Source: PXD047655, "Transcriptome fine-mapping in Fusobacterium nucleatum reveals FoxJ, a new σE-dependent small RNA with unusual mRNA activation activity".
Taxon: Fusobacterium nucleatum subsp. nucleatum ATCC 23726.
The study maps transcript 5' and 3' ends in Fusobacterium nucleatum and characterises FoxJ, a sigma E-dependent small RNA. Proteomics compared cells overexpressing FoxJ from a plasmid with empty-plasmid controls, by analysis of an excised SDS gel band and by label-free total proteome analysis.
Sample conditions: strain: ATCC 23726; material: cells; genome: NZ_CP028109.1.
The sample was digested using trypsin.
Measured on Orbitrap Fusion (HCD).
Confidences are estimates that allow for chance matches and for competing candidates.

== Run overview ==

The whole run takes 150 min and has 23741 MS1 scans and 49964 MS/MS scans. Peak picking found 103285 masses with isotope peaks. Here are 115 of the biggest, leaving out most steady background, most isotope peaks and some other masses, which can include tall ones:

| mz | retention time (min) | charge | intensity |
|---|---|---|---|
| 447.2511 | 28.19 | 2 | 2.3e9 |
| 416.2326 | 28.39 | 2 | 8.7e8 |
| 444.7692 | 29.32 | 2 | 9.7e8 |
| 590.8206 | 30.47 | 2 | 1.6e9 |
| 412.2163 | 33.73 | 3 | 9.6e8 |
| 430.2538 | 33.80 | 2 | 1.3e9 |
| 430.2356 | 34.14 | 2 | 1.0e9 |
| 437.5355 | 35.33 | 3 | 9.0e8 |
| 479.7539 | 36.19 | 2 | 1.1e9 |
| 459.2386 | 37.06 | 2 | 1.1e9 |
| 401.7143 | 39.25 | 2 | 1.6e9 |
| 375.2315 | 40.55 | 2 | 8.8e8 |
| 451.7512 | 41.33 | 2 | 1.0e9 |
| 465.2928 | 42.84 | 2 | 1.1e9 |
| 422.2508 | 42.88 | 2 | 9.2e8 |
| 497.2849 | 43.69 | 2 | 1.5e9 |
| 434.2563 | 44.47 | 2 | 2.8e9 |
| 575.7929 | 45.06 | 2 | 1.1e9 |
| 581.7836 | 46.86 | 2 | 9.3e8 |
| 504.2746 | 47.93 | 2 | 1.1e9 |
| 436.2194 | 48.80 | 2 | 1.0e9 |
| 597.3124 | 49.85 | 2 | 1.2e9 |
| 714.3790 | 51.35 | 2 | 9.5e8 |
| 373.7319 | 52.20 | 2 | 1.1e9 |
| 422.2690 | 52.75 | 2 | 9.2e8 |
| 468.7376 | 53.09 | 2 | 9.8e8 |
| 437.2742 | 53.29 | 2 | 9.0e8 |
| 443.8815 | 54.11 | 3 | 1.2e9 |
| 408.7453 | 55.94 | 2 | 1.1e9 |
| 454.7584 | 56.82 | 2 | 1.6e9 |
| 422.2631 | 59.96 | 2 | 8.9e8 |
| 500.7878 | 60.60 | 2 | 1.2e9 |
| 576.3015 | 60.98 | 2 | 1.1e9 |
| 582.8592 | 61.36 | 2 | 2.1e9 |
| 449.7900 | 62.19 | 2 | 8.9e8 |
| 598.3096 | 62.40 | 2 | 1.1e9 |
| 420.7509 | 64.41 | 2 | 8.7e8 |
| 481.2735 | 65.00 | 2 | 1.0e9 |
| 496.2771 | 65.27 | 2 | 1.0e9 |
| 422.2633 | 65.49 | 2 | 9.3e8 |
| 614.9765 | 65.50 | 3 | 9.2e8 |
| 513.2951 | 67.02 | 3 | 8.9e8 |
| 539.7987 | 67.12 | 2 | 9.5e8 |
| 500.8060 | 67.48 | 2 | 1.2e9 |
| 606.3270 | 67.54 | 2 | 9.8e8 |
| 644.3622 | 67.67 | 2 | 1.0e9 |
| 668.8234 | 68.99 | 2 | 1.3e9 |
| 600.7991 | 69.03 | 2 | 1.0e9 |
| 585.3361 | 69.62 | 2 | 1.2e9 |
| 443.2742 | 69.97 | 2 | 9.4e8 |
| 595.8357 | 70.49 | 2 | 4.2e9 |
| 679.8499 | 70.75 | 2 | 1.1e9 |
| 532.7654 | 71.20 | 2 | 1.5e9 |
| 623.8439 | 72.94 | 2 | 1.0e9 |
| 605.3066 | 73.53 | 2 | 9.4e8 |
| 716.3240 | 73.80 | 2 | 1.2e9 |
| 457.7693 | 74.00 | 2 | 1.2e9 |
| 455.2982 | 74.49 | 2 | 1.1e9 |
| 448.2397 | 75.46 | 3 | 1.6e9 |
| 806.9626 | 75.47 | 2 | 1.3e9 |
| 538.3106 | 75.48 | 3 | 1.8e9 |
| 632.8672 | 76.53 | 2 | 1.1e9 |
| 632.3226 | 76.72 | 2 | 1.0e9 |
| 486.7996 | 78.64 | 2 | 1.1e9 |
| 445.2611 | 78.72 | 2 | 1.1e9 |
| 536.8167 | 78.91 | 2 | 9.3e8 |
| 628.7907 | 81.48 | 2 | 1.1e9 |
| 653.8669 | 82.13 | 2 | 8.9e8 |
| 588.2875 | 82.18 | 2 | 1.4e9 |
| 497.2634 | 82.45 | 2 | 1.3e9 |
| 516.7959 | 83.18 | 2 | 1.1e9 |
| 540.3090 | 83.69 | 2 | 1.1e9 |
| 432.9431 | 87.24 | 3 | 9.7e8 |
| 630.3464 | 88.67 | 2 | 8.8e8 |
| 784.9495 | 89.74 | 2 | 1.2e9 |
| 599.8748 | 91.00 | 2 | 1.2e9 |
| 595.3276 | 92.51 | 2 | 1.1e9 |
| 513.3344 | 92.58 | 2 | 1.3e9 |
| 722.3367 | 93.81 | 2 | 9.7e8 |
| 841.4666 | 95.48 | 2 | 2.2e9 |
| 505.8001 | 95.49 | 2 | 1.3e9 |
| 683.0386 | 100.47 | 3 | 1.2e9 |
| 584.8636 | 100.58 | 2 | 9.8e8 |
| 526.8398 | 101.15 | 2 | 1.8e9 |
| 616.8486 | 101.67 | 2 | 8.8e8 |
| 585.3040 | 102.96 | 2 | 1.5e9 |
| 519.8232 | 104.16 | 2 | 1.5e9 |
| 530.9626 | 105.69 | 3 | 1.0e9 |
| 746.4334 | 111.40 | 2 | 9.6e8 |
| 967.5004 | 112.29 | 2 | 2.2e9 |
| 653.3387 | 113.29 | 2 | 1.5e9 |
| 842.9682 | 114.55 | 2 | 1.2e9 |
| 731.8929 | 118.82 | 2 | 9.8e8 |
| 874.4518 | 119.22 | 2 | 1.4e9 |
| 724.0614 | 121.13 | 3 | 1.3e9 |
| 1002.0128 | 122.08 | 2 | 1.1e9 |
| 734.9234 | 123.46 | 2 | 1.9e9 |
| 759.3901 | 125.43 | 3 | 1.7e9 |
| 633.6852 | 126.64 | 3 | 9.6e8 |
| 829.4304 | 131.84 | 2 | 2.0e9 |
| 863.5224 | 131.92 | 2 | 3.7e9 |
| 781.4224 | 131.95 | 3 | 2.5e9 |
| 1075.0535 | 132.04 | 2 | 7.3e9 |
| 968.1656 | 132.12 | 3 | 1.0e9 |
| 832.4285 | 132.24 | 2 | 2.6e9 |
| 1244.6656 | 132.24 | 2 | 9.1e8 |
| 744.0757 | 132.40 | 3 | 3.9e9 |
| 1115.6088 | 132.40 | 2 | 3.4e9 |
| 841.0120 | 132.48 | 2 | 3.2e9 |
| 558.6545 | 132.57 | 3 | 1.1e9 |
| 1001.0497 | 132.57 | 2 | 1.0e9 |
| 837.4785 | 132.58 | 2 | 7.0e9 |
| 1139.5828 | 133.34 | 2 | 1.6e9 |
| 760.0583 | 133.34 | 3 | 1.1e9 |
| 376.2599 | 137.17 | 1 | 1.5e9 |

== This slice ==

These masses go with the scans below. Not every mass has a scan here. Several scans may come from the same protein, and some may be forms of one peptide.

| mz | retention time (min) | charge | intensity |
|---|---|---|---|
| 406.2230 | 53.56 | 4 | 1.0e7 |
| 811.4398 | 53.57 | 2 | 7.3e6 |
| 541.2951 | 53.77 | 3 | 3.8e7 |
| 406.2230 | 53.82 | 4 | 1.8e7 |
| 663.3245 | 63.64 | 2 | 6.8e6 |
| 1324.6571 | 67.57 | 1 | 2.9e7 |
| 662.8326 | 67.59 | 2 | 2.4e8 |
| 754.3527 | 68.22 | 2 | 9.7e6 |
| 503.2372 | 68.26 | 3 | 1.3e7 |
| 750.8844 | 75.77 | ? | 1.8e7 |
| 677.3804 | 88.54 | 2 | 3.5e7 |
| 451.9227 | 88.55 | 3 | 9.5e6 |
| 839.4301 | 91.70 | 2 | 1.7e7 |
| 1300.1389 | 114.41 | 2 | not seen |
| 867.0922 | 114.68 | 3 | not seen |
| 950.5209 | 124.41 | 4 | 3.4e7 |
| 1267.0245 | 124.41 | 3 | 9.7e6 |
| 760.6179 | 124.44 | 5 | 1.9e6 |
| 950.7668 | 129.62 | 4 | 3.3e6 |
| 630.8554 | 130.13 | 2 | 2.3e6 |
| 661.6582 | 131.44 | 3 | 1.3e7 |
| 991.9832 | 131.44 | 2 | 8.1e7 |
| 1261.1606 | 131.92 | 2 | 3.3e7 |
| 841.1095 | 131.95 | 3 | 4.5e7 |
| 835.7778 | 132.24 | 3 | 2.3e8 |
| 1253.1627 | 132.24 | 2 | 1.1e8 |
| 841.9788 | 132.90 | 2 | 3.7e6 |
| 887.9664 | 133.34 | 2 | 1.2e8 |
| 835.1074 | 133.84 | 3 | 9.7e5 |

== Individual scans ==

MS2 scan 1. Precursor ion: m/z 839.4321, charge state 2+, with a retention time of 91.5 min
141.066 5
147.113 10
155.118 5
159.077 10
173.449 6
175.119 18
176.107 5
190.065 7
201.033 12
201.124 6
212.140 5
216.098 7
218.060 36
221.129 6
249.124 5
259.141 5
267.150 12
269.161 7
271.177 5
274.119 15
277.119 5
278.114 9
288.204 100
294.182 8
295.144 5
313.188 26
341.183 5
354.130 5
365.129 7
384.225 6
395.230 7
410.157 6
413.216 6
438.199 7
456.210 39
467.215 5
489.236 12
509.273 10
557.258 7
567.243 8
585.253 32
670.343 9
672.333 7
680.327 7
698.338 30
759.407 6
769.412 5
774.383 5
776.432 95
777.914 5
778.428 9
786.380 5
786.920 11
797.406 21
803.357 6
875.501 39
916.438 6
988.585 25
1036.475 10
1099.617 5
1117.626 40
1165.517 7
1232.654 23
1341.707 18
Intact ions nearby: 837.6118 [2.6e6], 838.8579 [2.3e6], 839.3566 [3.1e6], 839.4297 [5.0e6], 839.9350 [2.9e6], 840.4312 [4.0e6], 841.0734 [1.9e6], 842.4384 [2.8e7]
Possible sequences:
1) (cam)-TGMVDEIVPLYDLR (confidence 80%)
Fragment matches: 288.204 y2 | 776.432 y6 | 1117.626 y9 | 875.501 y7 | 988.585 y8 | 1232.654 y10 | 175.119 y1 | 489.236 internal PLYD | 159.077 b1 | 216.098 b2 | 759.407 y6-NH3 | 803.357 b7 | 271.177 y2-NH3 | 1099.617 y9-H2O

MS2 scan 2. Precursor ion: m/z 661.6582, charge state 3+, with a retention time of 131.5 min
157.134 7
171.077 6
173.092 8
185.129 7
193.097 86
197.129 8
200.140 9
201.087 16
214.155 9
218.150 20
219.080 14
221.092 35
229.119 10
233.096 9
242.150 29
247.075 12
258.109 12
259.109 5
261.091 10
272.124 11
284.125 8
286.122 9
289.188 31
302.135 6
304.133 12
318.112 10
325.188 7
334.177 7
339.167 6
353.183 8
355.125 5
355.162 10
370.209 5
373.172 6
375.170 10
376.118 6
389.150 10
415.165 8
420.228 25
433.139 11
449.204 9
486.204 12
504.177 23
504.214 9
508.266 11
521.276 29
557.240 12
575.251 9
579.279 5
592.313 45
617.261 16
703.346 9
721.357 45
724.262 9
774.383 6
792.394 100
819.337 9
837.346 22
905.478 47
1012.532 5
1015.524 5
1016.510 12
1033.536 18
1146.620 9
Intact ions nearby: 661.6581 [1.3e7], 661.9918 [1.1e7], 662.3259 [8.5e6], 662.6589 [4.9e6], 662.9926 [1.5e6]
Possible sequences:
1) GYIDMEGAIQIAEATMAAK (confidence 99%)
Fragment matches: 792.394 y8 | 193.097 a2 | 905.478 y9 | 721.357 y7 | 592.313 y6 | 221.092 b2 | 289.188 y3 | 521.276 y5 | 242.150 internal IQ | 420.228 y4 | 837.346 b8 | 218.150 y2 | 1033.536 y10 | 201.087 internal AE | 219.080 internal DM-CO | 1016.510 y10-NH3 | 258.109 internal EGA | 304.133 internal ATM | 247.075 internal DM | 508.266 y10-H2O²⁺ | 272.124 internal AEA | 433.139 internal DMEG | 389.150 internal MEGA | 375.170 internal ATMA | 261.091 internal ME | 318.112 internal MEG | 229.119 internal ID | 703.346 y7-H2O | 449.204 b4 | 214.155 internal IQ-CO | 819.337 b8-H2O | 286.122 internal ATM-H2O | 1146.620 y11 | 200.140 y2-H2O | 233.096 internal TM | 173.092 internal AT | 284.125 internal EAT-H2O | 157.134 internal AI-CO | 334.177 b3 | 185.129 internal AI | 376.118 internal DME | 373.172 internal AEAT | 302.135 internal EAT | 774.383 y8-H2O | 370.209 internal GAIQ | 1015.524 y10-H2O

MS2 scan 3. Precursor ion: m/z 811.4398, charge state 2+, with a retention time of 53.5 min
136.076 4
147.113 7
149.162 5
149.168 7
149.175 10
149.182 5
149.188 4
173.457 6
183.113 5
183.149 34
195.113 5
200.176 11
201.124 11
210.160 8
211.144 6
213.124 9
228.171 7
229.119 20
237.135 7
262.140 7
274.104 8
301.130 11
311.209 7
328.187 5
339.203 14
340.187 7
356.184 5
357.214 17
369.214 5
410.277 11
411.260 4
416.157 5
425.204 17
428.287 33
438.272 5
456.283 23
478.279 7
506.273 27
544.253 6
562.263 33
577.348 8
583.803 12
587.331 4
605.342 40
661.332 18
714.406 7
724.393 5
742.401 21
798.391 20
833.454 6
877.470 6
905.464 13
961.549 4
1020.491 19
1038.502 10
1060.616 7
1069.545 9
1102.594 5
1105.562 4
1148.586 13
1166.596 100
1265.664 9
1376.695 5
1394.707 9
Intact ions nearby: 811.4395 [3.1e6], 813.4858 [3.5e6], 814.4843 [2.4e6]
Possible sequences:
1) KVEVPGTIHVHYDK (confidence 99%)
Fragment matches: 1166.596 y10 | 605.342 internal PGTIHV | 562.263 y4 | 428.287 a4 | 506.273 internal PGTIH | 456.283 b4 | 798.391 y6 | 229.119 internal VE | 661.332 y5 | 357.214 b3 | 425.204 y3 | 339.203 b3-H2O | 1148.586 y10-H2O | 583.803 y10²⁺ | 301.130 internal HY | 201.124 internal VE-CO | 200.176 a2 | 1394.707 y12 | 1265.664 y11 | 1069.545 y9 | 210.160 b2-H2O | 237.135 internal HV | 147.113 y1 | 228.171 b2 | 262.140 y2 | 1060.616 b10 | 340.187 b3-NH3 | 211.144 b2-NH3 | 544.253 y4-H2O | 328.187 internal VEV | 438.272 b4-H2O | 369.214 internal PGTI | 1376.695 y12-H2O | 416.157 internal HYD | 136.076 immonium Y | 961.549 b9

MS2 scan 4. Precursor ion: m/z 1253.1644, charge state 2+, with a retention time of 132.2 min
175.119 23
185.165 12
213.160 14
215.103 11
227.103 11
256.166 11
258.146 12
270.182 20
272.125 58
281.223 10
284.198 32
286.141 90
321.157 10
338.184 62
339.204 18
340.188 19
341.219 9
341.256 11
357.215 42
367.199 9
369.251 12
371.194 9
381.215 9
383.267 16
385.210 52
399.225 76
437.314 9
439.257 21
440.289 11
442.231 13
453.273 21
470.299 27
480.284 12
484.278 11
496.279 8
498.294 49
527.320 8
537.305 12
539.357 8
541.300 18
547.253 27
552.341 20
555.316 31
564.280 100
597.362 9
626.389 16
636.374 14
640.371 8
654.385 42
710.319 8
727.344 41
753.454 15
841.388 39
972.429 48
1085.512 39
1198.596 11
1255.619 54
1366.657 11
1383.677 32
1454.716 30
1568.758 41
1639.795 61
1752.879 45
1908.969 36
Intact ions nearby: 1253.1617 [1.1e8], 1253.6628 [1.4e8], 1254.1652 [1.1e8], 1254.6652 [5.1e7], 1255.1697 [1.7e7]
Possible sequences:
1) VDGLLVGVIANAQGLLMNYPEYR (confidence 99%)
Fragment matches: 564.280 y4 | 286.141 internal DGL | 399.225 internal DGLL | 338.184 y2 | 1639.795 y14 | 272.125 b3 | 1255.619 y10 | 385.210 b4 | 498.294 b5 | 972.429 y7 | 1752.879 y15 | 654.385 b7 | 357.215 a4 | 727.344 y5 | 1568.758 y13 | 841.388 y6 | 1085.512 y8 | 1908.969 y17 | 1383.677 y11 | 284.198 internal GLL | 1454.716 y12 | 470.299 a5 | 547.253 y4-NH3 | 175.119 y1 | 270.182 internal LVG | 383.267 internal GLLV | 626.389 a7 | 753.454 b8 | 636.374 b7-H2O | 213.160 internal LV | 369.251 internal LVGV | 480.284 b5-H2O | 185.165 internal LV-CO | 1198.596 y9 | 227.103 internal PE | 215.103 b2 | 1366.657 y11-NH3 | 256.166 internal VGV | 321.157 y2-NH3 | 597.362 b6 | 341.219 internal GVIA | 367.199 b4-H2O | 710.319 y5-NH3

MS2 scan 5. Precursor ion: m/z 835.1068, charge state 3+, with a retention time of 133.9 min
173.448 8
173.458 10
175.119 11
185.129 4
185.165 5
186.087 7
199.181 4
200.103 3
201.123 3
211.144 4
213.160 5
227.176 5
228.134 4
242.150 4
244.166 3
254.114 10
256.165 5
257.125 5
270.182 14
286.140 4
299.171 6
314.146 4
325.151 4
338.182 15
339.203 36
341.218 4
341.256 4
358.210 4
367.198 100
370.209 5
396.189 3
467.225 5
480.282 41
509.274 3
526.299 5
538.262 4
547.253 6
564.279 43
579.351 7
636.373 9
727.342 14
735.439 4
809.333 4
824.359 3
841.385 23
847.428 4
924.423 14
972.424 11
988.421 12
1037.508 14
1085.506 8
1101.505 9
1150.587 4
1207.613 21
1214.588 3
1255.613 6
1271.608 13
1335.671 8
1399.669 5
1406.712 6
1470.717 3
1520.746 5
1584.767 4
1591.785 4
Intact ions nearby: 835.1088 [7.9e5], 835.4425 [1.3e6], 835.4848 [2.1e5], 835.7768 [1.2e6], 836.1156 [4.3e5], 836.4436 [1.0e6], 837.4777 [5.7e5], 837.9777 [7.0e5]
Compared with scan 4, this peptide measures about 2.02 Da lighter. The peaks in common include scan 4's y1, y2, y4, y5 and y6.
Possible sequences:
1) VD(-h2o)GLLVGVIANAQGLLM(ox)NYPEYR (confidence 85%)
Fragment matches: 367.198 b4 | 564.279 y4 | 480.282 b5 | 339.203 a4 | 841.385 y6 | 1207.613 y10-CH4SO | 338.182 y2 | 270.182 internal LVG | 1037.508 y8-CH4SO | 727.342 y5 | 924.423 y7-CH4SO | 1271.608 y10 | 988.421 y7 | 175.119 y1 | 254.114 b3 | 1101.505 y8 | 636.373 b7 | 1335.671 y11-CH4SO | 186.087 internal AN | 579.351 b6 | 299.171 internal IAN | 1406.712 y12-CH4SO | 547.253 y4-NH3 | 185.165 internal LV-CO | 227.176 internal LL | 1399.669 y11 | 370.209 internal IANA | 213.160 internal LV | 1520.746 y13-CH4SO | 256.165 internal VGV | 467.225 y3 | 257.125 internal ANA | 1150.587 y9-CH4SO | 185.129 internal IA | 341.218 internal GVIA | 1591.785 y14-CH4SO | 314.146 internal NAQ | 199.181 internal LL-CO | 735.439 b8 | 1214.588 y9 | 200.103 internal AQ | 1470.717 y12 | 824.359 y6-NH3

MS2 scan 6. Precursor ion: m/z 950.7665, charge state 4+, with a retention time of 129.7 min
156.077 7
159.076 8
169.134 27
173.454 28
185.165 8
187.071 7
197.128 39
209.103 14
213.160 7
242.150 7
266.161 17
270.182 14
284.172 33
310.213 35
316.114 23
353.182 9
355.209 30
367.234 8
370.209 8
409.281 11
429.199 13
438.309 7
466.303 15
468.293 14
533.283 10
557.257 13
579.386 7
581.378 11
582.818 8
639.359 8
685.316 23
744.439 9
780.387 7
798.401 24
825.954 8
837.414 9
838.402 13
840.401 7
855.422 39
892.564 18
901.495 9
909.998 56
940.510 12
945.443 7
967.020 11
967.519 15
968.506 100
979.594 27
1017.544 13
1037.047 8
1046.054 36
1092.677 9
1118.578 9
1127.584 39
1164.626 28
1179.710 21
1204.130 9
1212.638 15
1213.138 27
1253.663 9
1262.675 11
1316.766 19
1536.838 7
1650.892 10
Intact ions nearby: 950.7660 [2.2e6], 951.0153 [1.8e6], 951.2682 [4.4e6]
Possible sequences:
1) N(deam)AELQQLGIPVIVGIYGTNPAGGGYHSISPTILIAHK (confidence 98%)
Fragment matches: 968.506 b9 | 909.998 y18²⁺ | 855.422 b8 | 1127.584 y22²⁺ | 197.128 internal PV | 1046.054 y21²⁺ | 310.213 internal IPV | 284.172 y2 | 355.209 y3 | 1164.626 b11 | 1213.138 y24²⁺ isotope | 979.594 y9 | 169.134 internal PV-CO | 798.401 b7 | 685.316 b6 | 316.114 b3 | 1179.710 y11 | 1316.766 y12 | 892.564 y8 | 266.161 y2-H2O | 466.303 internal PVIVG | 967.519 y19²⁺ isotope | 1212.638 y24²⁺ | 209.103 internal AH | 468.293 y4 | 270.182 internal IVG | 1017.544 y20²⁺ | 557.257 b5 | 429.199 b4 | 838.402 b8-NH3 | 940.510 a9 | 581.378 y5 | 967.020 y19²⁺ | 409.281 internal PVIV | 1650.892 y16 | 1092.677 y10 | 1118.578 y22-H2O²⁺ | 1204.130 y24-NH3²⁺ | 1253.663 y25-NH3²⁺ | 837.414 b8-H2O | 370.209 internal LQQ | 367.234 internal GIPV | 825.954 y16²⁺ | 159.076 a2 | 1037.047 y21-H2O²⁺ | 185.165 internal VI-CO | 242.150 internal LQ | 187.071 b2 | 213.160 internal VI | 579.386 internal PVIVGI | 780.387 b7-H2O

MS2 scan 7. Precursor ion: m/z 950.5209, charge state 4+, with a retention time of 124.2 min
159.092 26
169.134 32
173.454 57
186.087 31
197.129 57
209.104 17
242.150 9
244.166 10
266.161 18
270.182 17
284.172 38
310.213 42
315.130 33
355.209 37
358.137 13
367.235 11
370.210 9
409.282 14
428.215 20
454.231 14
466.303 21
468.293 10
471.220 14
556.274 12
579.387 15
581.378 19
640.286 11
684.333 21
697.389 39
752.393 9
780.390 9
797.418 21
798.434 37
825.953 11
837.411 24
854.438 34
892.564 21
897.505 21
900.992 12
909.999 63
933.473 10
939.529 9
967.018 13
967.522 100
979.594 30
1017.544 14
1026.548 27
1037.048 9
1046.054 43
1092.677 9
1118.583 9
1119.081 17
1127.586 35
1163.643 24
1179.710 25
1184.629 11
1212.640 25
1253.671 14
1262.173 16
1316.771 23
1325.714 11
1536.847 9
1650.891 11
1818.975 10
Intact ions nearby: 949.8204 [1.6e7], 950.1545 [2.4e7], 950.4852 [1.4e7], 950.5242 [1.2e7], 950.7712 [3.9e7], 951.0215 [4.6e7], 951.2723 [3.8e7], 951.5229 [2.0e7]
Compared with scan 6, the neutral mass is about 0.98 Da lighter. Shared peaks include scan 6's y16, y16²⁺, y18²⁺, y19²⁺, y20²⁺, y21²⁺, y22²⁺ and y24²⁺. Moved by the same mass: scan 6's b2 to 186.087, b3 to 315.130, b4 to 428.215, b5 to 556.274, b6 to 684.333.
Possible sequences:
1) NAELQQLGIPVIVGIYGTNPAGGGYHSISPTILIAHK (confidence 99%)
Fragment matches: 967.522 b9 | 909.999 y18²⁺ | 197.129 internal PV | 1046.054 y21²⁺ | 310.213 internal IPV | 284.172 y2 | 355.209 y3 | 1127.586 y22²⁺ | 854.438 b8 | 315.130 b3 | 169.134 internal PV-CO | 186.087 b2 | 979.594 y9 | 1179.710 y11 | 1212.640 y24²⁺ | 837.411 b8-NH3 | 1163.643 b11 | 1316.771 y12 | 892.564 y8 | 684.333 b6 | 797.418 b7 | 466.303 internal PVIVG | 428.215 b4 | 581.378 y5 | 266.161 y2-H2O | 270.182 internal IVG | 209.104 internal AH | 1119.081 y22-NH3²⁺ | 1262.173 y25²⁺ | 579.387 internal PVIVGI | 1017.544 y20²⁺ | 409.282 internal PVIV | 967.018 y19²⁺ | 900.992 y18-H2O²⁺ | 556.274 b5 | 367.235 internal GIPV | 1650.891 y16 | 825.953 y16²⁺ | 1818.975 y18 | 468.293 y4 | 1037.048 y21-H2O²⁺ | 1092.677 y10 | 370.210 internal LQQ | 939.529 a9 | 1118.583 y22-H2O²⁺ | 780.390 b7-NH3 | 242.150 internal LQ | 1536.847 y14
Apparently also in the isolation window: GANDIIEIEVDPAWANLEVTPLNEPK/3 at m/z 949.82, with 244.166 y2 | 358.137 b4 | 471.220 b5 | 697.389 y6 | 798.434 y7 | 897.505 y8 | 1026.548 y9 | 1253.671 y11

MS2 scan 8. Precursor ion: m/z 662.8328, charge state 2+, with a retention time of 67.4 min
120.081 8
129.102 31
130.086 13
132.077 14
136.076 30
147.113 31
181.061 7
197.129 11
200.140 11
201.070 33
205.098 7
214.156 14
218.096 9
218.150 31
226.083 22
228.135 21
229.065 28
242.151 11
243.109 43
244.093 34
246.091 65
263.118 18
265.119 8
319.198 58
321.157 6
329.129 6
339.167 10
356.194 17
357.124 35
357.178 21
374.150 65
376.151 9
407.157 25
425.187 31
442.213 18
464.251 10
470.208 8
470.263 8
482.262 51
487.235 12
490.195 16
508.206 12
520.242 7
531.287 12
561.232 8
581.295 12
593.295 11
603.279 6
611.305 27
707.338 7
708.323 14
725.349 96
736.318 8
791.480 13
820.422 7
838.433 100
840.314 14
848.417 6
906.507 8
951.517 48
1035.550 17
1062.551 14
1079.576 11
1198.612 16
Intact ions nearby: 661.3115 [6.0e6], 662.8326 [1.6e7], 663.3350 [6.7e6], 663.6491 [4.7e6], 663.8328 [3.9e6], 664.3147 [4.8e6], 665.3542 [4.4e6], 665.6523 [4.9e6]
Possible sequences:
1) MNQLINEYTAK (confidence 99%)
Fragment matches: 838.433 y7 | 725.349 y6 | 374.150 b3 | 246.091 b2 | 319.198 y3 | 482.262 y4 | 951.517 y8 | 243.109 internal NQ | 357.124 b3-NH3 | 244.093 internal NE | 218.150 y2 | 129.102 y1-H2O | 147.113 y1 | 136.076 immonium Y | 229.065 b2-NH3 | 611.305 y5 | 407.157 internal NEY | 226.083 internal NE-H2O | 357.178 internal INE | 228.135 internal IN | 356.194 internal NQL | 1062.551 y9-NH3 | 708.323 y6-NH3 | 214.156 internal QL-CO | 130.086 y1-NH3 | 487.235 b4 | 531.287 y9-H2O²⁺ | 508.206 internal NEYT | 1079.576 y9 | 200.140 y2-H2O | 242.151 internal QL | 593.295 y5-H2O | 339.167 internal INE-H2O | 464.251 y4-H2O | 218.096 a2 | 265.119 internal YT | 470.208 b4-NH3 | 470.263 internal LINE | 707.338 y6-H2O | 520.242 internal INEY | 820.422 y7-H2O

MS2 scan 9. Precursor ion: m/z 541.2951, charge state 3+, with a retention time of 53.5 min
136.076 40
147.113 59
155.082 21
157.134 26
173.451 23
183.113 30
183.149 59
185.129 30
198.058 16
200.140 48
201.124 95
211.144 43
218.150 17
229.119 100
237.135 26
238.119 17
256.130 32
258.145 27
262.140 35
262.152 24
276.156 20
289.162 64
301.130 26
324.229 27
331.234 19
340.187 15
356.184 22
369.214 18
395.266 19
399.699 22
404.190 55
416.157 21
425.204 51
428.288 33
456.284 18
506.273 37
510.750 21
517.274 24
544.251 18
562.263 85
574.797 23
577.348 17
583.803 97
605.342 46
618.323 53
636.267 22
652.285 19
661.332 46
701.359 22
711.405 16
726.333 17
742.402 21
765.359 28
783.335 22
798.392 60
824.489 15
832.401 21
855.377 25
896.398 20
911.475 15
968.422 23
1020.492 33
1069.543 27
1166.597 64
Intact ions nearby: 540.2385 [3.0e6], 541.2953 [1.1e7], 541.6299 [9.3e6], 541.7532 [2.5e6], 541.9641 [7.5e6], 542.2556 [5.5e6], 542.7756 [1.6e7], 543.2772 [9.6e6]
Same neutral mass as scan 3, at another charge and at about the same time. Recurring here: that scan's y2, y3, y4, y5, y6, y9, y10 and y10²⁺.
Possible sequences:
1) KVEVPGTIHVHYDK (confidence 99%)
Fragment matches: 583.803 y10²⁺ | 562.263 y4 | 1166.597 y10 | 798.392 y6 | 147.113 y1 | 425.204 y3 | 661.332 y5 | 605.342 internal PGTIHV | 211.144 b2-NH3 | 136.076 immonium Y | 506.273 internal PGTIH | 262.140 y2 | 428.288 a4 | 256.130 internal PGT | 1069.543 y9 | 574.797 y10-H2O²⁺ | 399.699 y6²⁺ | 416.157 internal HYD | 456.284 b4 | 369.214 internal PGTI | 544.251 y4-H2O | 238.119 internal PGT-H2O | 711.405 b7 | 340.187 b3-NH3 | 824.489 b8 | 911.475 y7

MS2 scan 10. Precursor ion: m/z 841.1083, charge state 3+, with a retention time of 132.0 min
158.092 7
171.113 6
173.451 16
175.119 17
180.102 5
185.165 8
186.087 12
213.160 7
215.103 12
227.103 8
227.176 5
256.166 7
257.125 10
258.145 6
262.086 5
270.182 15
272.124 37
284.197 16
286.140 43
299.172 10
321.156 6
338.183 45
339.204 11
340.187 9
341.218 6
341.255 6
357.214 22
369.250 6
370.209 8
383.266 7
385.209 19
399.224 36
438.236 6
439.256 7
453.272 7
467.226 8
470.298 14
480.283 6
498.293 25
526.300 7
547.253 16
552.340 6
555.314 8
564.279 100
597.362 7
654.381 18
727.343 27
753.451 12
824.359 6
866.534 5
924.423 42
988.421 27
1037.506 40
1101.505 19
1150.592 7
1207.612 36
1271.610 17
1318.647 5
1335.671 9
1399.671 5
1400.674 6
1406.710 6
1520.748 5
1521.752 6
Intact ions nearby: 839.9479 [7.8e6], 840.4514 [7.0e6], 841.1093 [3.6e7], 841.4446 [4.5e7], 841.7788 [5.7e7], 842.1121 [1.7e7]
Compared with scan 4, the neutral mass is about 15.99 Da heavier. Recurring here: that scan's b5, b6, b7, b8, y1, y2, y4 and y5. Moved by the same mass: that scan's y7 to 988.421, y8 to 1101.505, y10 to 1271.610, y11 to 1399.671.
Possible sequences:
1) VDGLLVGVIANAQGLLM(ox)NYPEYR (confidence 99%)
Fragment matches: 564.279 y4 | 338.183 y2 | 286.140 internal DGL | 924.423 y7-CH4SO | 1037.506 y8-CH4SO | 272.124 b3 | 1207.612 y10-CH4SO | 399.224 internal DGLL | 988.421 y7 | 727.343 y5 | 498.293 b5 | 357.214 a4 | 385.209 b4 | 1101.505 y8 | 654.381 b7 | 1271.610 y10 | 175.119 y1 | 547.253 y4-NH3 | 284.197 internal GLL | 270.182 internal LVG | 470.298 a5 | 753.451 b8 | 215.103 b2 | 186.087 internal AN | 257.125 internal ANA | 299.172 internal IAN | 1335.671 y11-CH4SO | 467.226 y3 | 370.209 internal IANA | 227.103 internal PE | 185.165 internal LV-CO | 256.166 internal VGV | 213.160 internal LV | 383.266 internal GLLV | 597.362 b6 | 158.092 y1-NH3 | 1150.592 y9-CH4SO | 321.156 y2-NH3 | 480.283 b5-H2O | 171.113 internal GL | 369.250 internal LVGV | 341.218 internal GVIA | 1406.710 y12-CH4SO | 824.359 y6-NH3 | 1400.674 y11 isotope | 1521.752 y13-CH4SO isotope | 866.534 b9 | 227.176 internal LL | 262.086 internal M(ox)N | 1399.671 y11 | 1520.748 y13-CH4SO

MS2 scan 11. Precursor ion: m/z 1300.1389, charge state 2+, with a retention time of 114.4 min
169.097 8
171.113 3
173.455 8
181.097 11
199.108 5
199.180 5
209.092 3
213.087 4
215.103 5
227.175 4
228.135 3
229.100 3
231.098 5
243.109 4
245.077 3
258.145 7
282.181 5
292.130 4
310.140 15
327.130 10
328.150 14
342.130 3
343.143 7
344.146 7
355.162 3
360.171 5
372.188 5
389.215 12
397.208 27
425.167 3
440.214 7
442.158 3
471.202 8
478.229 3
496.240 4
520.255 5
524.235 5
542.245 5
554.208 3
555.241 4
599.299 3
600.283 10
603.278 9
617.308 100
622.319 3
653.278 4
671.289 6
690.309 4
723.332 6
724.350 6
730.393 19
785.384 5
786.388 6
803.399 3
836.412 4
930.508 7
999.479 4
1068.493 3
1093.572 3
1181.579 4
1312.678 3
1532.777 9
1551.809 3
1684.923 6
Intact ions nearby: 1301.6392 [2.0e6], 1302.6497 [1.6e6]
Possible sequences:
1) VDEPTEPALDPNDLYSIIPMNQK (confidence 99%)
Fragment matches: 617.308 y5 | 397.208 internal PALD | 730.393 y6 | 310.140 internal EPT-H2O | 328.150 internal EPT | 389.215 y3 | 181.097 internal PT-H2O | 327.130 internal DPN | 600.283 y5-NH3 | 1532.777 y13 | 603.278 internal PNDLY | 169.097 internal PA | 471.202 internal PMNQ | 344.146 b3 | 930.508 y8 | 343.143 internal PMN | 258.145 y2-NH3 | 440.214 internal LDPN | 671.289 b6 | 215.103 b2 | 524.235 b5-H2O | 542.245 b5 | 520.255 y4 | 199.108 internal PT | 372.188 y3-NH3 | 282.181 internal PAL | 231.098 internal TE | 199.180 internal II-CO | 496.240 internal PTEPA | 653.278 b6-H2O | 690.309 internal PNDLYS | 243.109 internal NQ | 213.087 internal DP | 227.175 internal II | 245.077 internal DE | 229.100 internal PM | 1093.572 y9 | 171.113 internal PT-CO | 442.158 internal DPND | 342.130 internal DEP

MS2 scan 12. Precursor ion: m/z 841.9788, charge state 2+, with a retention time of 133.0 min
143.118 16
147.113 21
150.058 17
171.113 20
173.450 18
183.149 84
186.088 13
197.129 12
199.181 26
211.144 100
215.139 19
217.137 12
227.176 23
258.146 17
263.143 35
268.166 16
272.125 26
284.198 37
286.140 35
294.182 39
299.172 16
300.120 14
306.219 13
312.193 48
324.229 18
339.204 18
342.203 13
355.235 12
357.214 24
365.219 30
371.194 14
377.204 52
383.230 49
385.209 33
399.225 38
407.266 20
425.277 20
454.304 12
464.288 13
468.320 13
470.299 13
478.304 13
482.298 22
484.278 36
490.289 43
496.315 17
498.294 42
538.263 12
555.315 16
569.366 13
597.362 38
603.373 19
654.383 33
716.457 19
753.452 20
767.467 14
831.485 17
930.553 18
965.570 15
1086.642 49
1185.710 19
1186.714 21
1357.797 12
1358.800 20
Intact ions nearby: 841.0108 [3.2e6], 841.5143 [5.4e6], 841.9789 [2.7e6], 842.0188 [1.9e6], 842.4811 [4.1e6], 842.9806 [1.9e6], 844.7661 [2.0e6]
Against scan 4, this peptide measures about 822.37 Da lighter. Shared peaks include that scan's b3, b4, b5, b6, b7 and b8. Shifted by that mass: scan 4's y7 to 150.058 (y1 here), y8 to 263.143 (y2 here).
Possible sequences:
1) VDGLLVGVIANAQGLLM (confidence 99%)
Fragment matches: 498.294 b5 | 597.362 b6 | 263.143 y2 | 654.383 b7 | 385.209 b4 | 272.125 b3 | 357.214 a4 | 753.452 b8 | 150.058 y1 | 470.299 a5 | 569.366 a6

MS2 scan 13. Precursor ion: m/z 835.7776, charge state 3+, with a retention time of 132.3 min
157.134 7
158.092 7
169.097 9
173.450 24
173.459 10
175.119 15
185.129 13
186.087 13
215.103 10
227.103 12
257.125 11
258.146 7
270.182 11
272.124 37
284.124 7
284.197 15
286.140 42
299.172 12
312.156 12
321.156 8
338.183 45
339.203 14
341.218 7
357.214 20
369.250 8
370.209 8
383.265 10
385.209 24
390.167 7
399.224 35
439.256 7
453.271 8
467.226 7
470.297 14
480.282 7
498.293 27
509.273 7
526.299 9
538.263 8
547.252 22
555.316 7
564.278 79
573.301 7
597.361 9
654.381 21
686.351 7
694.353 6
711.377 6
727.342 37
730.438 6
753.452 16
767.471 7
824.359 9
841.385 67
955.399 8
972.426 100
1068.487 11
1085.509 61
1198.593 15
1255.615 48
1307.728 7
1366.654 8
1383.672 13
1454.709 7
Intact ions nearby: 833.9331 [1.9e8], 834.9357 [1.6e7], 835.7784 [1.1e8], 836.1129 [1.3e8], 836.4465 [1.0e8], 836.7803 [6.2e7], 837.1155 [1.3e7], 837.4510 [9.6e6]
Same neutral mass as scan 4, in a different charge state and at about the same time. Recurring here: scan 4's y5, y6, y7, y8, y9, y10, y11 and y12.
Possible sequences:
1) VDGLLVGVIANAQGLLMNYPEYR (confidence 99%)
Fragment matches: 972.426 y7 | 564.278 y4 | 841.385 y6 | 1085.509 y8 | 1255.615 y10 | 338.183 y2 | 286.140 internal DGL | 272.124 b3 | 727.342 y5 | 399.224 internal DGLL | 498.293 b5 | 385.209 b4 | 547.252 y4-NH3 | 654.381 b7 | 357.214 a4 | 753.452 b8 | 175.119 y1 | 1198.593 y9 | 284.197 internal GLL | 470.297 a5 | 186.087 internal AN | 1383.672 y11 | 185.129 internal IA | 227.103 internal PE | 299.172 internal IAN | 270.182 internal LVG | 257.125 internal ANA | 1068.487 y8-NH3 | 215.103 b2 | 383.265 internal GLLV | 824.359 y6-NH3 | 597.361 b6 | 1366.654 y11-NH3 | 955.399 y7-NH3 | 370.209 internal IANA | 321.156 y2-NH3 | 369.250 internal LVGV | 1454.709 y12 | 341.218 internal GVIA | 1307.728 b14 | 157.134 internal IA-CO | 480.282 b5-H2O | 390.167 internal YPE | 467.226 y3 | 158.092 y1-NH3

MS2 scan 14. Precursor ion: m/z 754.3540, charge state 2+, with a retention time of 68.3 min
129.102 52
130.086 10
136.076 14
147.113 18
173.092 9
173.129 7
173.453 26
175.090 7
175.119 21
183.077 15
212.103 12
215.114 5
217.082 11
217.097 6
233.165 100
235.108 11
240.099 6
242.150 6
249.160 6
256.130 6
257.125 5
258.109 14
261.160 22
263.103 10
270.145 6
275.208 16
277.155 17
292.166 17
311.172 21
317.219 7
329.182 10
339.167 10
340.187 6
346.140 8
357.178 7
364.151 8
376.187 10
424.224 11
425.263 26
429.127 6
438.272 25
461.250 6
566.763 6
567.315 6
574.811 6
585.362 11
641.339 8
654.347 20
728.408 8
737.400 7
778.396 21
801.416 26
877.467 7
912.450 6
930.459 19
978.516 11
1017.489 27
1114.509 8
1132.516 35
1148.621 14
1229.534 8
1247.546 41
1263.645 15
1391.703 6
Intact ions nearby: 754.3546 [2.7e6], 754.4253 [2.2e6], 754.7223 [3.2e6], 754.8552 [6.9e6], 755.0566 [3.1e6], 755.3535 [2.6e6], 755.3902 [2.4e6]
Possible sequences:
1) LFDN(deam)SEFSEYKK (confidence 99%)
Fragment matches: 233.165 a2 | 129.102 y1-H2O | 1247.546 y10 | 1132.516 y9 | 1017.489 y8 | 801.416 y6 | 438.272 y3 | 261.160 b2 | 654.347 y5 | 930.459 y7 | 147.113 y1 | 292.166 internal YK | 275.208 y2 | 136.076 immonium Y | 217.082 internal SE | 235.108 internal FS | 130.086 y1-NH3 | 263.103 internal FD | 376.187 b3 | 1229.534 y10-H2O | 364.151 internal SEF | 346.140 internal SEF-H2O | 1114.509 y9-H2O | 567.315 y4 | 566.763 y9²⁺ | 217.097 internal FS-H2O | 912.450 y7-H2O

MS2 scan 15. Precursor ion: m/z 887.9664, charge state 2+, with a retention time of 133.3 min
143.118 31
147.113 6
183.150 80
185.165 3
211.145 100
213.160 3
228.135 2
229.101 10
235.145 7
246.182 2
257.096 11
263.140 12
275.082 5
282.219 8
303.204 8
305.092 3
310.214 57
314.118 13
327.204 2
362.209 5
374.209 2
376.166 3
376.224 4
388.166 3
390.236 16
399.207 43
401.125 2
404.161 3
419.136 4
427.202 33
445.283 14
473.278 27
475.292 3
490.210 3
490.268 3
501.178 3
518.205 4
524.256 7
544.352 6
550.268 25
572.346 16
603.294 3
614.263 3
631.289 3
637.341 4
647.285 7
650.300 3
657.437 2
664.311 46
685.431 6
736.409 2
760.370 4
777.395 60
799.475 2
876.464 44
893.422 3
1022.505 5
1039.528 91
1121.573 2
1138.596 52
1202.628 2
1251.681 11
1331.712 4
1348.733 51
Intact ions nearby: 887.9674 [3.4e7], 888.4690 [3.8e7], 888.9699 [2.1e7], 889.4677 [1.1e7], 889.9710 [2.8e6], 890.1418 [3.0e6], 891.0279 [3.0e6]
Possible sequences:
1) C(pyrocam)LGIPLVYVLNC(cam)SGVK (confidence 75%)
Fragment matches: 211.145 internal IP | 1039.528 y9 | 183.150 internal IP-CO | 777.395 y7 | 310.214 internal PLV | 1138.596 y10 | 1348.733 y12 | 664.311 y6 | 876.464 y8 | 399.207 a4 | 427.202 b4 | 473.278 internal PLVY | 550.268 y5 | 390.236 y4 | 572.346 internal PLVYV | 314.118 b3 | 263.140 internal VY | 257.096 b2 | 1251.681 y11 | 229.101 a2 | 303.204 y3 | 235.145 internal VY-CO | 647.285 y6-NH3 | 524.256 b5 | 685.431 internal PLVYVL | 147.113 y1 | 362.209 internal VYV | 275.082 internal NC(cam) | 1022.505 y9-NH3 | 376.224 internal LVY | 637.341 b6 | 1331.712 y12-NH3 | 760.370 y7-NH3 | 419.136 internal NC(cam)SG | 404.161 internal C(cam)SGV | 305.092 internal C(cam)SG | 490.268 internal YVLN | 185.165 internal LV-CO | 213.160 internal LV | 475.292 internal LVYV | 388.166 internal LNC(cam) | 327.204 internal VLN | 736.409 b7 | 1121.573 y10-NH3 | 228.135 internal LN | 246.182 y2

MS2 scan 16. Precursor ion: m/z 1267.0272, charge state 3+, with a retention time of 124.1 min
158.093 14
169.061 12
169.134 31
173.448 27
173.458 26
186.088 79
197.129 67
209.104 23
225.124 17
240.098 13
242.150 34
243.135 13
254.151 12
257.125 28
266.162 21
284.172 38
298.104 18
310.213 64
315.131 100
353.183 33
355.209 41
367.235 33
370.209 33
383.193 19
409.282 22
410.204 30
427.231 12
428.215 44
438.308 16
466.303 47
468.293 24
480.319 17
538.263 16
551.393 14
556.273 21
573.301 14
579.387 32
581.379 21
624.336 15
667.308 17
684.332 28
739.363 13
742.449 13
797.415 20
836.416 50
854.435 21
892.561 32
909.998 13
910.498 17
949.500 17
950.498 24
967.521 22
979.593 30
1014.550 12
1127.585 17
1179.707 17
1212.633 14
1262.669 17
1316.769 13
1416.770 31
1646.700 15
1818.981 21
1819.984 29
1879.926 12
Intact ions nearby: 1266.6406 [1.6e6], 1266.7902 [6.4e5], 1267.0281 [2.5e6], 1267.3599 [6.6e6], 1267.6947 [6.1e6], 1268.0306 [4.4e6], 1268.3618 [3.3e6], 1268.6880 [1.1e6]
Same neutral mass as scan 7, at another charge and at about the same time. Shared peaks include scan 7's y8, y9, y11, y12, y18, y18²⁺, y22²⁺ and y24²⁺.
Possible sequences:
1) NAELQQLGIPVIVGIYGTNPAGGGYHSISPTILIAHK (confidence 99%)
Fragment matches: 315.131 b3 | 186.088 b2 | 197.129 internal PV | 310.213 internal IPV | 466.303 internal PVIVG | 428.215 b4 | 355.209 y3 | 284.172 y2 | 242.150 internal LQ | 367.235 internal GIPV | 370.209 internal LQQ | 579.387 internal PVIVGI | 892.561 y8 | 169.134 internal PV-CO | 1416.770 y28²⁺ | 979.593 y9 | 410.204 b4-H2O | 1819.984 y18 isotope | 257.125 internal QQ | 684.332 b6 | 468.293 y4 | 950.498 b9-NH3 | 209.104 internal AH | 409.282 internal PVIV | 967.521 b9 | 581.379 y5 | 556.273 b5 | 266.162 y2-H2O | 854.435 b8 | 1818.981 y18 | 797.415 b7 | 298.104 b3-NH3 | 1179.707 y11 | 667.308 b6-NH3 | 910.498 y18²⁺ isotope | 1127.585 y22²⁺ | 225.124 internal EL-H2O | 538.263 b5-H2O | 1212.633 y24²⁺ | 158.093 a2 | 243.135 internal EL | 909.998 y18²⁺ | 1316.769 y12 | 169.061 b2-NH3 | 427.231 internal QQLG

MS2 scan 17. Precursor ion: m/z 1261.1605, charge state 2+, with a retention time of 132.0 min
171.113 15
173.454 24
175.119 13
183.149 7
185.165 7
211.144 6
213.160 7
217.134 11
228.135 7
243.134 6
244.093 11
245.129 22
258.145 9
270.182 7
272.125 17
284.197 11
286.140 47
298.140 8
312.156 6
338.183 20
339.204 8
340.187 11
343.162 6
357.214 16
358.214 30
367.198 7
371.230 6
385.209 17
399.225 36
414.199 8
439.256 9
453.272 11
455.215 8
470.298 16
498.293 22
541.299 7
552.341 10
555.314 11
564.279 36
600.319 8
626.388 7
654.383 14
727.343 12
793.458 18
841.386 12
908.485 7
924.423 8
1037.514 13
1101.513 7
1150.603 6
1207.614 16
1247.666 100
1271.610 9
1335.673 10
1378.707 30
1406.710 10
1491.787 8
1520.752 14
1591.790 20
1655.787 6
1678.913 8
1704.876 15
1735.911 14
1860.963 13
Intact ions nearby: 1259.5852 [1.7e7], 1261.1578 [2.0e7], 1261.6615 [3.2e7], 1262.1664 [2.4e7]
Same neutral mass as scan 10, in a different charge state and at about the same time. Recurring here: that scan's b5, b7, y1, y2, y4, y5, y8 and y10.
Possible sequences:
1) VDGLLVGVIANAQGLLM(ox)NYPEYR (confidence 98%)
Fragment matches: 286.140 internal DGL | 564.279 y4 | 399.225 internal DGLL | 498.293 b5 | 1591.790 y14-CH4SO | 338.183 y2 | 385.209 b4 | 272.125 b3 | 1207.614 y10-CH4SO | 470.298 a5 | 357.214 a4 | 1704.876 y15-CH4SO | 1520.752 y13-CH4SO | 654.383 b7 | 175.119 y1 | 1860.963 y17-CH4SO | 1037.514 y8-CH4SO | 727.343 y5 | 841.386 y6 | 284.197 internal GLL | 1335.673 y11-CH4SO | 1406.710 y12-CH4SO | 1271.610 y10 | 924.423 y7-CH4SO | 1101.513 y8 | 270.182 internal LVG | 626.388 a7 | 367.198 b4-H2O | 1655.787 y14

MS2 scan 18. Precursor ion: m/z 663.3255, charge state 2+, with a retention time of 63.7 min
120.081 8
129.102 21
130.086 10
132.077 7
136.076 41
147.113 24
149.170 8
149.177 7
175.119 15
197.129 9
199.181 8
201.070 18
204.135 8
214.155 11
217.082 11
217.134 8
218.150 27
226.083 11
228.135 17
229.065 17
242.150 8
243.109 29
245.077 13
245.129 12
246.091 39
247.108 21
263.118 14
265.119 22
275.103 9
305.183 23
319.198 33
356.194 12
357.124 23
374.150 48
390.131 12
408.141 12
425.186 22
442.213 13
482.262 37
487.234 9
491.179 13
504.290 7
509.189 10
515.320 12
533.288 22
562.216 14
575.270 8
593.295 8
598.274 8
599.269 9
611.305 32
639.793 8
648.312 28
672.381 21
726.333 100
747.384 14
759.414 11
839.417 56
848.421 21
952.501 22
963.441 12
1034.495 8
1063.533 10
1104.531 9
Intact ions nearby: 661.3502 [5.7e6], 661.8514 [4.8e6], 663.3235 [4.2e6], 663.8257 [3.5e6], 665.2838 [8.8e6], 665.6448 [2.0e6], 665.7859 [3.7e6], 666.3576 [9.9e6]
Relative to scan 8, this peptide measures about 0.99 Da heavier. Shared peaks include scan 8's b2, b3, b4, y1, y2, y3, y4 and y5. Moved by the same mass: scan 8's y6 to 726.333, y7 to 839.417, y8 to 952.501.
Possible sequences:
1) MNQLIN(deam)EYTAK (confidence 99%)
Fragment matches: 726.333 y6 | 839.417 y7 | 374.150 b3 | 136.076 immonium Y | 246.091 b2 | 482.262 y4 | 319.198 y3 | 611.305 y5 | 243.109 internal NQ | 218.150 y2 | 147.113 y1 | 357.124 b3-NH3 | 265.119 internal YT | 952.501 y8 | 129.102 y1-H2O | 247.108 internal YT-H2O | 229.065 b2-NH3 | 245.077 internal N(deam)E | 408.141 internal N(deam)EY | 390.131 internal N(deam)EY-H2O | 356.194 internal NQL | 214.155 internal QL-CO | 217.082 internal N(deam)E-CO | 509.189 internal N(deam)EYT | 1063.533 y9-NH3 | 130.086 y1-NH3 | 487.234 b4 | 593.295 y5-H2O | 242.150 internal QL

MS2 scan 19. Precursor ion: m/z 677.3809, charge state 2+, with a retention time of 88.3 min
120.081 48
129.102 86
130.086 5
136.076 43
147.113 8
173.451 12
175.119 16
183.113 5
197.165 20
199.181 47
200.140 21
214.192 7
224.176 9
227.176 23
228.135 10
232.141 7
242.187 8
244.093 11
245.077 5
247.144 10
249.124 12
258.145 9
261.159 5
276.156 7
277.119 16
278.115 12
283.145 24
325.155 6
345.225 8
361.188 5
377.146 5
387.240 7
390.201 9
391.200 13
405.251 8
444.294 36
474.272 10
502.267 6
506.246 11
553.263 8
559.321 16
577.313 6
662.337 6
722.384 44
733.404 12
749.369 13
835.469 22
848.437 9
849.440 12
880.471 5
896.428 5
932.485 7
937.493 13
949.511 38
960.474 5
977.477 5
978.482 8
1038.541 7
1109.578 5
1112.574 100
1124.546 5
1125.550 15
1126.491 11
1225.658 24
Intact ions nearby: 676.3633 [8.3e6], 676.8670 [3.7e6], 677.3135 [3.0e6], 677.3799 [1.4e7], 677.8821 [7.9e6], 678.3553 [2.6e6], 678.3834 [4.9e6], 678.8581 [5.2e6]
Possible sequences:
1) KIYNIYDVIGR (confidence 99%)
Fragment matches: 1112.574 y9 | 722.384 y6 | 136.076 immonium Y | 949.511 y8 | 444.294 y4 | 1225.658 y10 | 835.469 y7 | 200.140 internal NI-CO | 559.321 y5 | 175.119 y1 | 391.200 internal IYN | 278.115 internal YN | 228.135 internal NI | 224.176 b2-H2O | 242.187 b2 | 345.225 y3 | 405.251 b3 | 232.141 y2 | 932.485 y8-NH3 | 214.192 a2 | 387.240 b3-H2O | 502.267 b4-NH3
Apparently also in the isolation window: ILFEVSGVTEEK/2 at m/z 675.86, with 147.113 y1 | 227.176 b2 | 276.156 y2 | 506.246 y4 | 662.337 y6 | 749.369 y7 | 848.437 y8 | 977.477 y9 | 1124.546 y10

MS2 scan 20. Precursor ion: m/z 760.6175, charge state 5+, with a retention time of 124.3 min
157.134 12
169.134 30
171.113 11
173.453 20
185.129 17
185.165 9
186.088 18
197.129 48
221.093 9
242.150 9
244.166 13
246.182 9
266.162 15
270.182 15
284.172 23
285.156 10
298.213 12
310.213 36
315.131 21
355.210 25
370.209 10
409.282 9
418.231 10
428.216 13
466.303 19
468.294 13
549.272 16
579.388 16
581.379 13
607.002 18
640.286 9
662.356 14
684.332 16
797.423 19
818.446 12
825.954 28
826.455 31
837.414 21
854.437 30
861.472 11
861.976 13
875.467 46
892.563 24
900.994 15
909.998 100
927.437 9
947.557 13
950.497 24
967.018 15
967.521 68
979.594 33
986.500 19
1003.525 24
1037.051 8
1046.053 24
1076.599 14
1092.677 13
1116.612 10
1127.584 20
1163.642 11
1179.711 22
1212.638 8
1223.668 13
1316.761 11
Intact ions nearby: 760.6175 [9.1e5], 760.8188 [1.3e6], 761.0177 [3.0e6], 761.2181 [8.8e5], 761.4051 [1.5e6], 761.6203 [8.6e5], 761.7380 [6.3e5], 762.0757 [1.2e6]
Same neutral mass as scan 7, at another charge and at about the same time. The peaks in common include that scan's y11, y12, y16²⁺, y18²⁺, y19²⁺, y21²⁺, y22²⁺ and y24²⁺.
Possible sequences:
1) NAELQQLGIPVIVGIYGTNPAGGGYHSISPTILIAHK (confidence 99%)
Fragment matches: 909.998 y18²⁺ | 967.521 b9 | 197.129 internal PV | 310.213 internal IPV | 979.594 y9 | 826.455 y16²⁺ isotope | 169.134 internal PV-CO | 854.437 b8 | 825.954 y16²⁺ | 355.210 y3 | 950.497 b9-NH3 | 892.563 y8 | 1046.053 y21²⁺ | 284.172 y2 | 1179.711 y11 | 837.414 b8-NH3 | 315.131 b3 | 1127.584 y22²⁺ | 797.423 b7 | 466.303 internal PVIVG | 186.088 b2 | 607.002 y18³⁺ | 185.129 internal IA | 684.332 b6 | 579.388 internal PVIVGI | 266.162 y2-H2O | 900.994 y18-H2O²⁺ | 967.018 y19²⁺ | 270.182 internal IVG | 1092.677 y10 | 861.976 y17²⁺ isotope | 428.216 b4 | 468.294 y4 | 581.379 y5 | 157.134 internal IA-CO | 298.213 internal LIA | 861.472 y17²⁺ | 171.113 internal LG | 1163.642 b11 | 1316.761 y12 | 370.209 internal LQQ | 242.150 internal LQ | 221.093 internal YG | 409.282 internal PVIV | 1212.638 y24²⁺ | 1037.051 y21-H2O²⁺

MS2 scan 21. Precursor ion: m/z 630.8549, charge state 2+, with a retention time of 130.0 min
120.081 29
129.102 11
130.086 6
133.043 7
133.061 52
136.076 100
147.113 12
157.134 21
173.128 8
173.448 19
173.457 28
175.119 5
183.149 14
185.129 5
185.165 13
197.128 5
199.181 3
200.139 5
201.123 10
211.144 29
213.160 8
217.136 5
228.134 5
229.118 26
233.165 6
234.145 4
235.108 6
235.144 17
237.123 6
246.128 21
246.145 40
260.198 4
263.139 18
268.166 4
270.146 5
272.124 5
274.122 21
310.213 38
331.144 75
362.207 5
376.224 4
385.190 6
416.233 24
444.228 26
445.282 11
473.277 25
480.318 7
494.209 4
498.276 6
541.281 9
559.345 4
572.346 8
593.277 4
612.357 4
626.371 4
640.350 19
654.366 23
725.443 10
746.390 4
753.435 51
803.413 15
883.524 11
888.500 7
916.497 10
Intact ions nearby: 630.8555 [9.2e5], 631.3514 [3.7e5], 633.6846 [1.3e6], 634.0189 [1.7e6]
Possible sequences:
1) C(cam)LGIPLVYVLN (confidence 99%)
Fragment matches: 136.076 immonium Y | 331.144 b3 | 133.061 y1 | 753.435 b7 | 246.145 y2 | 310.213 internal PLV | 211.144 internal IP | 229.118 y2-NH3 | 444.228 b4 | 473.277 internal PLVY | 416.233 a4 | 654.366 b6 | 274.122 b2 | 246.128 a2 | 263.139 internal VY | 235.144 internal VY-CO | 183.149 internal IP-CO | 185.165 internal LV-CO | 916.497 b8 | 725.443 a7 | 541.281 b5 | 213.160 internal LV | 572.346 internal PLVYV | 133.043 a1 | 888.500 a8 | 228.134 y2-H2O | 362.207 internal VYV | 376.224 internal LVY | 626.371 a6 | 268.166 internal GIP

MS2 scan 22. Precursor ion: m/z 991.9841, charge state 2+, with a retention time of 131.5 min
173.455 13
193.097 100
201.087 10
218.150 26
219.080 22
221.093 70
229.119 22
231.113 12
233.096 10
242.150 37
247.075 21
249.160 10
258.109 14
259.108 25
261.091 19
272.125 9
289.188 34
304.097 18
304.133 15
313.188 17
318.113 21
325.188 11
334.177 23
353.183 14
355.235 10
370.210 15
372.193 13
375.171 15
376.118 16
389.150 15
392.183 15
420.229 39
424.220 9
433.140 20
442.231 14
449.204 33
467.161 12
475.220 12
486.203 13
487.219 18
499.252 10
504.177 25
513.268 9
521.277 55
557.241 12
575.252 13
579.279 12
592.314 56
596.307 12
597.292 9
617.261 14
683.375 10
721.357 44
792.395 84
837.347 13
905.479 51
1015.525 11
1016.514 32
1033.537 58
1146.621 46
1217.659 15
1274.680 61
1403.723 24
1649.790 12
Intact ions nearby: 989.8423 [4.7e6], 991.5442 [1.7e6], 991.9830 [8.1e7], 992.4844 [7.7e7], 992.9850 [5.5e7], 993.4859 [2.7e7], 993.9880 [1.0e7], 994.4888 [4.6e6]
The same neutral mass as scan 2, in a different charge state and at about the same time. The peaks in common include that scan's y4, y5, y6, y7, y8, y9, y10 and y11.
Possible sequences:
1) GYIDMEGAIQIAEATMAAK (confidence 99%)
Fragment matches: 193.097 a2 | 792.395 y8 | 221.093 b2 | 1274.680 y13 | 1033.537 y10 | 592.314 y6 | 521.277 y5 | 905.479 y9 | 1146.621 y11 | 721.357 y7 | 420.229 y4 | 242.150 internal IQ | 289.188 y3 | 449.204 b4 | 1016.514 y10-NH3 | 218.150 y2 | 1403.723 y14 | 334.177 b3 | 229.119 internal ID | 219.080 internal DM-CO | 247.075 internal DM | 318.113 internal MEG | 433.140 internal DMEG | 261.091 internal ME | 313.188 internal AIQ | 376.118 internal DME | 1217.659 y12 | 389.150 internal MEGA | 375.171 internal ATMA | 304.133 internal ATM | 392.183 internal YID | 370.210 internal GAIQ | 258.109 internal EGA | 442.231 internal QIAE | 837.347 b8 | 1649.790 y16 | 1015.525 y10-H2O | 201.087 internal AE | 355.235 internal IQI | 233.096 internal TM | 272.125 internal AEA

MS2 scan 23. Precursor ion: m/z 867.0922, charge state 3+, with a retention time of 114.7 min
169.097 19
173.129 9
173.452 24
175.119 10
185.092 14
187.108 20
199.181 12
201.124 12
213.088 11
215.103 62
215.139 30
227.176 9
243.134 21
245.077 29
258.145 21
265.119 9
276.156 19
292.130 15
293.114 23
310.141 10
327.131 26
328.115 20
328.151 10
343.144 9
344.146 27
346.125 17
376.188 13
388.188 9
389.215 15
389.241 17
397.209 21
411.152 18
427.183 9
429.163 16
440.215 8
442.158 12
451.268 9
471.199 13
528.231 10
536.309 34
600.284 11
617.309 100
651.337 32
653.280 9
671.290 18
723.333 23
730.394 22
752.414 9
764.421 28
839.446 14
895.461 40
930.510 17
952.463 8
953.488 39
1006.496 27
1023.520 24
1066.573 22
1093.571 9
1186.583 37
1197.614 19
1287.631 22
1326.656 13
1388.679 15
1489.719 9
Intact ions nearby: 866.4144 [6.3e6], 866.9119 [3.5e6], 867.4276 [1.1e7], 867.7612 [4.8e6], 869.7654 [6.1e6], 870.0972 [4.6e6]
The same neutral mass as scan 11, in a different charge state and at about the same time. The peaks in common include scan 11's b2, b3, b6, y3, y5, y6, y8 and y9.
Possible sequences:
1) VDEPTEPALDPNDLYSIIPMNQK (confidence 90%)
Fragment matches: 617.309 y5 | 215.103 b2 | 344.146 b3 | 327.131 internal DPN | 730.394 y6 | 258.145 y2-NH3 | 397.209 internal PALD | 187.108 a2 | 671.290 b6 | 930.510 y8 | 389.215 y3 | 442.158 internal DPND | 600.284 y5-NH3 | 310.141 internal EPT-H2O | 328.151 internal EPT | 653.280 b6-H2O | 343.144 internal PMN | 1093.571 y9 | 952.463 b9 | 440.215 internal LDPN

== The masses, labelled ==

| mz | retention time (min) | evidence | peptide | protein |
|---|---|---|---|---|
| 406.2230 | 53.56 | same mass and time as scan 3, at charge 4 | KVEVPGTIHVHYDK | gcdA |
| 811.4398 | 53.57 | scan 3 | KVEVPGTIHVHYDK | gcdA |
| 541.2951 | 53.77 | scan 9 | KVEVPGTIHVHYDK | gcdA |
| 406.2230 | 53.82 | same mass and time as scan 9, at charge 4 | KVEVPGTIHVHYDK | gcdA |
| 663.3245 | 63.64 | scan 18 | MNQLIN(deam)EYTAK | gcdA |
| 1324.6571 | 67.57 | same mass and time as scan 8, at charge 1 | MNQLINEYTAK | gcdA |
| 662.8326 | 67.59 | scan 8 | MNQLINEYTAK | gcdA |
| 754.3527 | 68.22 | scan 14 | LFDN(deam)SEFSEYKK | gcdA |
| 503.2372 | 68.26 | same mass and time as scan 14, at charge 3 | LFDN(deam)SEFSEYKK | gcdA |
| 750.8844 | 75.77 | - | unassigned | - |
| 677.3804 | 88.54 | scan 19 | KIYNIYDVIGR | gcdA |
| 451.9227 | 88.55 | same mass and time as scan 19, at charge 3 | KIYNIYDVIGR | gcdA |
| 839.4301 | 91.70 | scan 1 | (cam)-TGMVDEIVPLYDLR (uncertain) | gcdA, if the peptide is right |
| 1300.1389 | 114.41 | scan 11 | VDEPTEPALDPNDLYSIIPMNQK | gcdA |
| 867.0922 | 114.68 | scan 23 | VDEPTEPALDPNDLYSIIPMNQK | gcdA |
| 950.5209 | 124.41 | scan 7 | NAELQQLGIPVIVGIYGTNPAGGGYHSISPTILIAHK | gcdA |
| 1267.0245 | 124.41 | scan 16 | NAELQQLGIPVIVGIYGTNPAGGGYHSISPTILIAHK | gcdA |
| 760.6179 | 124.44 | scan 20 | NAELQQLGIPVIVGIYGTNPAGGGYHSISPTILIAHK | gcdA |
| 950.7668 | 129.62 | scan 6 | N(deam)AELQQLGIPVIVGIYGTNPAGGGYHSISPTILIAHK | gcdA |
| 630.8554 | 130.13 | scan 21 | C(cam)LGIPLVYVLN | gcdA |
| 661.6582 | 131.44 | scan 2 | GYIDMEGAIQIAEATMAAK | gcdA |
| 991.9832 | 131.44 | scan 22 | GYIDMEGAIQIAEATMAAK | gcdA |
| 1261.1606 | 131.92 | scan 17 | VDGLLVGVIANAQGLLM(ox)NYPEYR | gcdA |
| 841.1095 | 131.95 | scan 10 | VDGLLVGVIANAQGLLM(ox)NYPEYR | gcdA |
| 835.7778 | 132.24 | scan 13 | VDGLLVGVIANAQGLLMNYPEYR | gcdA |
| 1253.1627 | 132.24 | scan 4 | VDGLLVGVIANAQGLLMNYPEYR | gcdA |
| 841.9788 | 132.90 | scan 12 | VDGLLVGVIANAQGLLM | gcdA |
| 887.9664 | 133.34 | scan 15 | C(pyrocam)LGIPLVYVLNC(cam)SGVK (uncertain) | gcdA, if the peptide is right |
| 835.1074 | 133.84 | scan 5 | VD(-h2o)GLLVGVIANAQGLLM(ox)NYPEYR | gcdA |

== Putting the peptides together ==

- Scans 2, 3, 4, 5, 6, 7, 8, 9, 10, 11, 12, 13, 14, 16, 17, 18, 19, 20, 21, 22 and 23: 10 peptides of Glutaconyl-CoA decarboxylase subunit alpha (gcdA, D5RC23). These scans cover residues 136-146, 172-208, 227-259, 294-339, 352-374 and 514-524 of its 584 residues. Scans 1 and 15 may belong here too.